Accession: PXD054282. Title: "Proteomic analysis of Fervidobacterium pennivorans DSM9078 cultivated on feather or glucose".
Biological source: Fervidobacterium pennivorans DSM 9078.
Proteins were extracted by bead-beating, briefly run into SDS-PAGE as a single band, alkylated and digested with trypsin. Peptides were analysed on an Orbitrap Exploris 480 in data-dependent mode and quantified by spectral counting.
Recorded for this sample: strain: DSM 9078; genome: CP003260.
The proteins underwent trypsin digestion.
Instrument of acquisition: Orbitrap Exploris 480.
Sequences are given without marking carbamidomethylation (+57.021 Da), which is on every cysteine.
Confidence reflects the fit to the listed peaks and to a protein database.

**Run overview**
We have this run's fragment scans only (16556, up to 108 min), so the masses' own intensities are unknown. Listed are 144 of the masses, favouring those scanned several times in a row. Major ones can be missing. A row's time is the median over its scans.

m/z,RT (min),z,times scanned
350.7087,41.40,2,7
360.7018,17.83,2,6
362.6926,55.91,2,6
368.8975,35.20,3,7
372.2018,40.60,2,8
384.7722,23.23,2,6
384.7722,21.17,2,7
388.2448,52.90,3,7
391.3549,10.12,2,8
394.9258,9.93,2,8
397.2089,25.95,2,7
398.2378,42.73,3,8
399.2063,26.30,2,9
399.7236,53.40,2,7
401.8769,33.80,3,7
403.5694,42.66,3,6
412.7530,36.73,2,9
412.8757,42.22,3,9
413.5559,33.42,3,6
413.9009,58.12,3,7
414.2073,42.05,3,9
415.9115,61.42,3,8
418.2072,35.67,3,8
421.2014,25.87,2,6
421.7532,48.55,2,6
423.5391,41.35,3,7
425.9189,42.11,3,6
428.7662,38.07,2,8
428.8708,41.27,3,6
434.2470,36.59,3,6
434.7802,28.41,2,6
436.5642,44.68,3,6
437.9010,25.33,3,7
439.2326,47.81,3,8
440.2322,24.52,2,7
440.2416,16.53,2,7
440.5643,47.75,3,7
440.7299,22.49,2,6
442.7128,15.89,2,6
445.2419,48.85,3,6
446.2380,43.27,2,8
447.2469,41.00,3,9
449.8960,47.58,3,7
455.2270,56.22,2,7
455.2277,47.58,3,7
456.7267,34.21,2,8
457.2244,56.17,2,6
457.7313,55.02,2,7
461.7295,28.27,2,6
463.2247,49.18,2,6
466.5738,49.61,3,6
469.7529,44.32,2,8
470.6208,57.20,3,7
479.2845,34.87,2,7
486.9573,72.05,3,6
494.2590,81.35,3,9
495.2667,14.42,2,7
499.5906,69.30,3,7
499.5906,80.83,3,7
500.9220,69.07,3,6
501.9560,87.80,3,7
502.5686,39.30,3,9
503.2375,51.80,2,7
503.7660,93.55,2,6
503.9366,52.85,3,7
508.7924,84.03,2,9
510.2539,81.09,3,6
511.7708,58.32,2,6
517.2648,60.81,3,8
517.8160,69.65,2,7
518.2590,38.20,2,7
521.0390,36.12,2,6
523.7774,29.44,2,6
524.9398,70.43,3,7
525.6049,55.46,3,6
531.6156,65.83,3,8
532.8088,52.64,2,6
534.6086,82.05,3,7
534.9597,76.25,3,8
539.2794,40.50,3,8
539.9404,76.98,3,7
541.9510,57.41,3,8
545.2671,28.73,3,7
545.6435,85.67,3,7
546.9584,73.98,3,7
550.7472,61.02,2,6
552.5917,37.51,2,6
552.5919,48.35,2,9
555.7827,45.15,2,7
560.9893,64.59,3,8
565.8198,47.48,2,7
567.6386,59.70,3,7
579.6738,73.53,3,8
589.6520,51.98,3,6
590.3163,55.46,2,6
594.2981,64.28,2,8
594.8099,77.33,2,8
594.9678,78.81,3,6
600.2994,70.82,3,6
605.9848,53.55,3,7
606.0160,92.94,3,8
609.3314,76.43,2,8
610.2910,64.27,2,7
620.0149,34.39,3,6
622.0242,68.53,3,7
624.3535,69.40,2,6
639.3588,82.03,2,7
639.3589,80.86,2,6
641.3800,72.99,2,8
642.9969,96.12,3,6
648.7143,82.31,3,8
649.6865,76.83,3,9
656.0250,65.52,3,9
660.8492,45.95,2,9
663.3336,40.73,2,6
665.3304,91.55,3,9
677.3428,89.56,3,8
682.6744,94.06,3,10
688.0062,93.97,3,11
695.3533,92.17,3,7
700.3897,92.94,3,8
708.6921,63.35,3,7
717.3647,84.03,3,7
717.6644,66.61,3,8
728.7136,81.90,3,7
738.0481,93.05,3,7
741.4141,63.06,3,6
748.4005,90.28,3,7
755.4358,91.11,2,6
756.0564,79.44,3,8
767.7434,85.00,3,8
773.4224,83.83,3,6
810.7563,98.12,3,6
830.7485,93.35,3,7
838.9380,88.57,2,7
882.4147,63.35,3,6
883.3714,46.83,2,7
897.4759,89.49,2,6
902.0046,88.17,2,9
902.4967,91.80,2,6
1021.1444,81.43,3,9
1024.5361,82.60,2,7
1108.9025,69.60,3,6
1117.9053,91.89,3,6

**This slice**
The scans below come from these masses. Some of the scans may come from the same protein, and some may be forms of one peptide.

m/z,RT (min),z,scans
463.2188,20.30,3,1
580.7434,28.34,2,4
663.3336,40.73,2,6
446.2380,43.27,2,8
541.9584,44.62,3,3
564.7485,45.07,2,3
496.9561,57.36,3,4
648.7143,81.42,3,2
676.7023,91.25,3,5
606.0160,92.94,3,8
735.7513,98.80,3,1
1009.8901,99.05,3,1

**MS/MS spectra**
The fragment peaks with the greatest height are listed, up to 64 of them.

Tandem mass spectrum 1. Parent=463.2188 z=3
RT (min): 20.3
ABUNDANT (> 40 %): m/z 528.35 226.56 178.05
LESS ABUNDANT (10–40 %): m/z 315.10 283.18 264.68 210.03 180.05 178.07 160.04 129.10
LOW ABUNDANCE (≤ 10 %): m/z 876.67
Possible identities:
- MYM[Oxidation]EM[Oxidation]AAPGKVK 25%
- M[Oxidation]YMEM[Oxidation]AAPGKVK 20%
- M[Oxidation]YM[Oxidation]EMAAPGKVK 15%
Positional isomers that this scan does not fully resolve.
Fragment ions for the first candidate:
y1-H2O	129.10
y5 2+	264.68
y5	528.35

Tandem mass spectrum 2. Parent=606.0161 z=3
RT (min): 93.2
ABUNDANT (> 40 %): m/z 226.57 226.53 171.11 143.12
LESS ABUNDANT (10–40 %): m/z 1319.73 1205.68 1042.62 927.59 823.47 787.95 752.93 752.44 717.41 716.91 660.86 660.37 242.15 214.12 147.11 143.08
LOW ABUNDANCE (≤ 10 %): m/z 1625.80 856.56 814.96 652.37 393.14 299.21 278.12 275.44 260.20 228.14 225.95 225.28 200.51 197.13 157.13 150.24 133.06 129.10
Possible identities:
- AVAAAINYDALIRDVLK 99%
Fragment ions:
y1-H2O	129.10
int. AA	143.08
a2	143.12
y1	147.11
b2	171.11
int. AAA	214.12
int. IN	228.14
b3	242.15
y2	260.20
int. NYD	393.14
y11 2+	660.37
y12 2+	716.91
y12 2+ M+1	717.41
y13 2+	752.44
y14 2+	787.95
y15-NH3 2+	814.96
y15 2+	823.47
y7	856.56
y8	927.59
y9	1042.62
y10	1205.68
y11	1319.73

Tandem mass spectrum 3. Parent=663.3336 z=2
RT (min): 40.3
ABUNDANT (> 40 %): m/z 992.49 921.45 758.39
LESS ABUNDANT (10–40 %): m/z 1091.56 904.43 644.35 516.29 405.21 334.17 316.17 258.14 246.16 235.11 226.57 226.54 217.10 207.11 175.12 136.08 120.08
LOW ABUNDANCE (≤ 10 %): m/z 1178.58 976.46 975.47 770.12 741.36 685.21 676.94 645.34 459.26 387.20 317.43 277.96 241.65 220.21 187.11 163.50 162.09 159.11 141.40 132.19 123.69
Possible identities:
- FSVAYNQGNVAR 99%
Fragment ions:
F immonium	120.08
Y immonium	136.08
int. SV-CO	159.11
y1	175.12
int. SV	187.11
a2	207.11
b2-H2O	217.10
b2	235.11
y2	246.16
int. SVA	258.14
b3-H2O	316.17
b3	334.17
b4-H2O	387.20
b4	405.21
y4	459.26
y5	516.29
y6	644.35
y7-NH3	741.36
y7	758.39
y8-NH3	904.43
y8	921.45
y9-NH3	975.47
y9	992.49
y10	1091.56
y11	1178.58

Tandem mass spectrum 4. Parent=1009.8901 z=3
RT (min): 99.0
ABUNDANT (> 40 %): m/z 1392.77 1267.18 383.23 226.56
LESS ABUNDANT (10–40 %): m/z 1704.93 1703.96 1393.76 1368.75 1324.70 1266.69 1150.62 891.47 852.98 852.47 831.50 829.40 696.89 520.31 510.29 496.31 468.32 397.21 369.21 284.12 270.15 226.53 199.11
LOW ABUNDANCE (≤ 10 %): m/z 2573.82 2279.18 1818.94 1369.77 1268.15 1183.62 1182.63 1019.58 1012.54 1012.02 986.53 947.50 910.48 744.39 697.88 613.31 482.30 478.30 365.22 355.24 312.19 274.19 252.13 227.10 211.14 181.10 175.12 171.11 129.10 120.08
Possible identities:
- IPTALPEGLLGFDPTLPLYKFNLNEVR 99%
Fragment ions:
F immonium	120.08
y1	175.12
b2	211.14
int. PTA-H2O	252.13
int. PTA	270.15
y2	274.19
int. PEG	284.12
b3	312.19
a4	355.24
b4-H2O	365.22
b4	383.23
int. LPEG	397.21
a5	468.32
b5-H2O	478.30
b5	496.31
y8 2+	510.29
y11 2+	696.89
y6	744.39
y14 2+	852.47
y14 2+ M+1	852.98
y7	891.47
y17 2+	1012.02
y8	1019.58
y9	1182.63
y22 2+	1266.69
b13	1324.70
b25-H2O 2+	1368.75
y11	1392.77
y14	1703.96

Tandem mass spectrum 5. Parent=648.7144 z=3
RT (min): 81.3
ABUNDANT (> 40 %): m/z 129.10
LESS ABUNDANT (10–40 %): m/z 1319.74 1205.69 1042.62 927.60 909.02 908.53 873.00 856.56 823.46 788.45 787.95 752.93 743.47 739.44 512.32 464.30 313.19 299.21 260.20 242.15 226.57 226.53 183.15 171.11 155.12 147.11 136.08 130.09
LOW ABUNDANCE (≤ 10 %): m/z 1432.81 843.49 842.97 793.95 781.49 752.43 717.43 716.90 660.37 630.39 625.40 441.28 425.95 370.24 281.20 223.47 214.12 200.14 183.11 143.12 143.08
Relative to scan 2, this peptide measures about 128.09 Da heavier. The peaks in common include that scan's y9, y10, y11, y11 2+, y12 2+, y13 2+, y14 2+ and y15 2+. Moved by the same mass: scan 2's b2 to 299.21 (b3 here), b3 to 370.24 (b4 here).
Possible identities:
- KAVAAAINYDALIRDVLK 99%
Fragment ions:
y1-H2O	129.10
y1-NH3	130.09
Y immonium	136.08
int. AA	143.08
int. AV-CO	143.12
y1	147.11
int. AV	171.11
b2-NH3	183.11
b2	200.14
int. AAA	214.12
int. AVA	242.15
y2	260.20
b3-H2O	281.20
b3	299.21
int. AVAA	313.19
b4	370.24
b5	441.28
y8 2+	464.30
b6	512.32
b7	625.40
y5	630.39
y11 2+	660.37
y12 2+	716.90
b8	739.44
y6	743.47
y13 2+	752.43
y14 2+	787.95
y15 2+	823.46
b16 2+	842.97
y7	856.56
y16 2+	873.00
y17 2+	908.53
y17 2+ M+1	909.02
y8	927.60
y9	1042.62
y10	1205.69
y11	1319.74
y12	1432.81

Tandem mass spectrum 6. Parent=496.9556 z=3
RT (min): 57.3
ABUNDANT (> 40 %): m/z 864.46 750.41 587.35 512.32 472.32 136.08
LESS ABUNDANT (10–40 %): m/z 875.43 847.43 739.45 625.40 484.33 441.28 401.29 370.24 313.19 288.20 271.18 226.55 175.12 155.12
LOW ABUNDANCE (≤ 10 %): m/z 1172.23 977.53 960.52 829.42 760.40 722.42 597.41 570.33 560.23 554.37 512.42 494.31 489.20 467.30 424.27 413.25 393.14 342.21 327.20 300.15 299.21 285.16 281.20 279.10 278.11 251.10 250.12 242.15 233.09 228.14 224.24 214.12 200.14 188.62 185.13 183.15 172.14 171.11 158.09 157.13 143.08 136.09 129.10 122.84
Compared with scan 5, this peptide measures about 455.28 Da lighter. The peaks in common include scan 5's b2, b3, b4, b5, b6, b7 and b8. Moved by the same mass: scan 5's y5 to 175.12 (y1 here), y6 to 288.20 (y2 here), y7 to 401.29 (y3 here), y8 to 472.32 (y4 here), y9 to 587.35 (y5 here).
Possible identities:
- KAVAAAINYDALIR 99%
Fragment ions:
Y immonium	136.08
int. AA	143.08
int. AI-CO	157.13
y1-NH3	158.09
int. AV	171.11
a2	172.14
y1	175.12
int. AI	185.13
b2	200.14
int. AAA	214.12
int. IN	228.14
int. AVA	242.15
int. NY-CO	250.12
int. YD-CO	251.10
y2-NH3	271.18
int. NY	278.11
int. YD	279.10
b3-H2O	281.20
y2	288.20
b3	299.21
int. DAL	300.15
int. AVAA	313.19
int. AAAI	327.20
b4	370.24
y3	401.29
b5	441.28
y4	472.32
a6	484.33
b6-H2O	494.31
b6	512.32
y5-NH3	570.33
y5	587.35
b7	625.40
b8-NH3	722.42
b8	739.45
y6	750.41
y7-NH3	847.43
y7	864.46
y8-NH3	960.52
y8	977.53

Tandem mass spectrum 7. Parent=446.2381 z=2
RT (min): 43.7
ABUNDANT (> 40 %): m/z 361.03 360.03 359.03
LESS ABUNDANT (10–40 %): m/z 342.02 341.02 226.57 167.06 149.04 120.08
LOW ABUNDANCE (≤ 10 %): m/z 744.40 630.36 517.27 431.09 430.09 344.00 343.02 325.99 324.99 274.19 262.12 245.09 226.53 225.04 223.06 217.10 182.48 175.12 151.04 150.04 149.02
Compared with scan 4, the neutral mass is about 2136.19 Da lighter. Recurring here: scan 4's y1, y2 and y6.
Possible identities:
- FNLNEVR 90%
Fragment ions:
F immonium	120.08
y1	175.12
b2-NH3	245.09
b2	262.12
y2	274.19
y4	517.27
y5	630.36
y6	744.40

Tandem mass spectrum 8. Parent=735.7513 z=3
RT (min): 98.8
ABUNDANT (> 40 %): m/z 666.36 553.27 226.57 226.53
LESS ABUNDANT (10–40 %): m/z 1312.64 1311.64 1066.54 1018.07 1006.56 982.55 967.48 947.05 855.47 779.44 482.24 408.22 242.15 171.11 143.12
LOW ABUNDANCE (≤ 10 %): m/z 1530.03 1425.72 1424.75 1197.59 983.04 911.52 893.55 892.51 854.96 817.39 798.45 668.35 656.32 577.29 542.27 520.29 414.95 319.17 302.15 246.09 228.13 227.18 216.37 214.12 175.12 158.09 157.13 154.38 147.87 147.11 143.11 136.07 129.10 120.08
Compared with scan 2, this peptide measures about 389.21 Da heavier. Shared peaks include scan 2's b2, b3 and y1. Moved by the same mass, divided by the ion's charge: scan 2's y11 2+ to 854.96 (y15 2+ here), y12 2+ to 911.52 (y16 2+ here), y13 2+ to 947.05 (y17 2+ here), y14 2+ to 982.55 (y18 2+ here), y15 2+ to 1018.07 (y19 2+ here).
Possible identities:
- AVAAAINYDALIRDVLKGFGK 90%
Fragment ions:
F immonium	120.08
y1-H2O	129.10
Y immonium	136.07
a2	143.12
y1	147.11
b2	171.11
b3	242.15
y4	408.22
y15 2+	854.96
y16 2+	911.52
y17 2+	947.05
y18 2+	982.55
y19 2+	1018.07

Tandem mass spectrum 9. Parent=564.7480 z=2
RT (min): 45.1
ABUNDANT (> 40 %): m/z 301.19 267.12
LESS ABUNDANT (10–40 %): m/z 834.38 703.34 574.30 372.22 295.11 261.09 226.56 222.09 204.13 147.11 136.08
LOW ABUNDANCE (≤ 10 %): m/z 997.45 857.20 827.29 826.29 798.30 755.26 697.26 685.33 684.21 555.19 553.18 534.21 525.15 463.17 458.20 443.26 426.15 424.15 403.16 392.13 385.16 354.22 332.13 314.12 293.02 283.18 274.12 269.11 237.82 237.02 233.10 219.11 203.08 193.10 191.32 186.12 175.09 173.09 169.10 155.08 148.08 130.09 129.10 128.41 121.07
Possible identities:
- MYMEMAAPGK 99%
Fragment ions:
y1-H2O	129.10
y1-NH3	130.09
Y immonium	136.08
y1	147.11
int. PG	155.08
int. AP	169.10
int. MA-CO	175.09
y2-H2O	186.12
int. MA	203.08
y2	204.13
int. ME-CO	233.10
int. ME	261.09
a2	267.12
int. MAA	274.12
y3-H2O	283.18
b2	295.11
y3	301.19
int. EMA-H2O	314.12
int. EMA	332.13
y4	372.22
int. MEM	392.13
int. EMAA	403.16
int. YME	424.15
b3	426.15
y5	443.26
int. MEMA	463.17
b4	555.19
y6	574.30
y7-H2O	685.33
y7	703.34
y8	834.38
y9	997.45

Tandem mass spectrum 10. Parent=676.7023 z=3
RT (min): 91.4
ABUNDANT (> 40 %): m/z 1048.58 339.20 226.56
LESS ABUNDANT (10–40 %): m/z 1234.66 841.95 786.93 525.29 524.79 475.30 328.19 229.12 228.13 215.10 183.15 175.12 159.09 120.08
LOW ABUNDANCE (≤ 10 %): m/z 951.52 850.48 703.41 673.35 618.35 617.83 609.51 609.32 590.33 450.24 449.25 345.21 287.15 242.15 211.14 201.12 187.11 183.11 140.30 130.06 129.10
Possible identities:
- IDVQPLQWPTFLDATKR 99%
Fragment ions:
F immonium	120.08
W immonium	159.09
y1	175.12
int. PL-CO	183.15
int. DV-CO	187.11
a2	201.12
int. PL	211.14
int. DV	215.10
int. VQ	228.13
b2	229.12
int. LQ	242.15
y5-NH3 2+	287.15
b3	328.19
int. QPL	339.20
y4	475.30
y9 2+	524.79
y5	590.33
y10-NH3 2+	609.32
y10 2+	617.83
y11-NH3 2+	673.35
y6	703.41
y13 2+	786.93
y14-H2O 2+	841.95
y7	850.48
y8	951.52
y9	1048.58
y10	1234.66

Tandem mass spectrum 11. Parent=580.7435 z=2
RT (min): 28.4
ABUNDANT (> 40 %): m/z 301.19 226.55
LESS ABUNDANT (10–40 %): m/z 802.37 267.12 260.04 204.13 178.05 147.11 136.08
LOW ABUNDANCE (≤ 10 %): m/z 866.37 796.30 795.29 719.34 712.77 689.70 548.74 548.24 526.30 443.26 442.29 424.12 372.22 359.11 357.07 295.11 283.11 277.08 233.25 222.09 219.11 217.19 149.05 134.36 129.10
Compared with scan 9, the neutral mass is about 31.99 Da heavier. Recurring here: scan 9's b2, y1, y2, y3, y4 and y5. Shifted by that mass: that scan's y8 to 866.37.
Possible identities:
- MYM[Oxidation]EM[Oxidation]AAPGK 99%
Fragment ions:
y1-H2O	129.10
Y immonium	136.08
y1	147.11
y2	204.13
a2	267.12
int. M[Oxidation]E	277.08
b2	295.11
y3	301.19
y4	372.22
y5	443.26
y6-CH4SO	526.30
prec-CH4SO 2+	548.74
y7	719.34
b7-CH4SO	796.30
y8-CH4SO	802.37
y8	866.37

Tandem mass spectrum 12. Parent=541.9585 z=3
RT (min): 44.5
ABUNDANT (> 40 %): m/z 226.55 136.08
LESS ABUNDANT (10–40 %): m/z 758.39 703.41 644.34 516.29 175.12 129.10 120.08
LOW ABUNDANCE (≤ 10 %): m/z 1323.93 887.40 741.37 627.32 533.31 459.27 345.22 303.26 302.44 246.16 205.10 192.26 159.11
Compared with scan 3, this peptide measures about 298.20 Da heavier. Shared peaks include that scan's y1, y2, y4, y5, y6 and y7. Moved by the same mass: that scan's b2 to 533.31 (b5 here), b4 to 703.41 (b7 here).
Possible identities:
- GIKFSVAYNQGNVAR 99%
Fragment ions:
F immonium	120.08
Y immonium	136.08
y1	175.12
y2	246.16
y3	345.22
y4	459.27
y5	516.29
b5	533.31
y6-NH3	627.32
y6	644.34
b7	703.41
y7-NH3	741.37
y7	758.39

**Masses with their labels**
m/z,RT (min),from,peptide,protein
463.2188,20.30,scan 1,MYM[Oxidation]EM[Oxidation]AAPGKVK (only a guess),"ABC-type dipeptide transport system, periplasmic component (H9UBI5), if the peptide is right"
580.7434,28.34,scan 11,MYM[Oxidation]EM[Oxidation]AAPGK,"ABC-type dipeptide transport system, periplasmic component (H9UBI5)"
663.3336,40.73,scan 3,FSVAYNQGNVAR,"ABC-type dipeptide transport system, periplasmic component (H9UBI5)"
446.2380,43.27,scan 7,FNLNEVR,"ABC-type dipeptide transport system, periplasmic component (H9UBI5)"
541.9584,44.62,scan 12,GIKFSVAYNQGNVAR,"ABC-type dipeptide transport system, periplasmic component (H9UBI5)"
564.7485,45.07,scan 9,MYMEMAAPGK,"ABC-type dipeptide transport system, periplasmic component (H9UBI5)"
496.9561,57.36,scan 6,KAVAAAINYDALIR,"ABC-type dipeptide transport system, periplasmic component (H9UBI5)"
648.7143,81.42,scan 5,KAVAAAINYDALIRDVLK,"ABC-type dipeptide transport system, periplasmic component (H9UBI5)"
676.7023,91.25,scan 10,IDVQPLQWPTFLDATKR,"ABC-type dipeptide transport system, periplasmic component (H9UBI5)"
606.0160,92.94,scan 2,AVAAAINYDALIRDVLK,"ABC-type dipeptide transport system, periplasmic component (H9UBI5)"
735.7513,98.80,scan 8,AVAAAINYDALIRDVLKGFGK,"ABC-type dipeptide transport system, periplasmic component (H9UBI5)"
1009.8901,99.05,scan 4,IPTALPEGLLGFDPTLPLYKFNLNEVR,"ABC-type dipeptide transport system, periplasmic component (H9UBI5)"

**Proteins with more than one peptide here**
- Scans 2, 3, 4, 5, 6, 7, 8, 9, 10, 11 and 12: 10 peptides of ABC-type dipeptide transport system, periplasmic component (Ferpe_0761, H9UBI5). These scans cover residues 375-396, 398-424, 439-453, 462-471 and 474-490 of its 615 residues. Scan 1 may belong here too.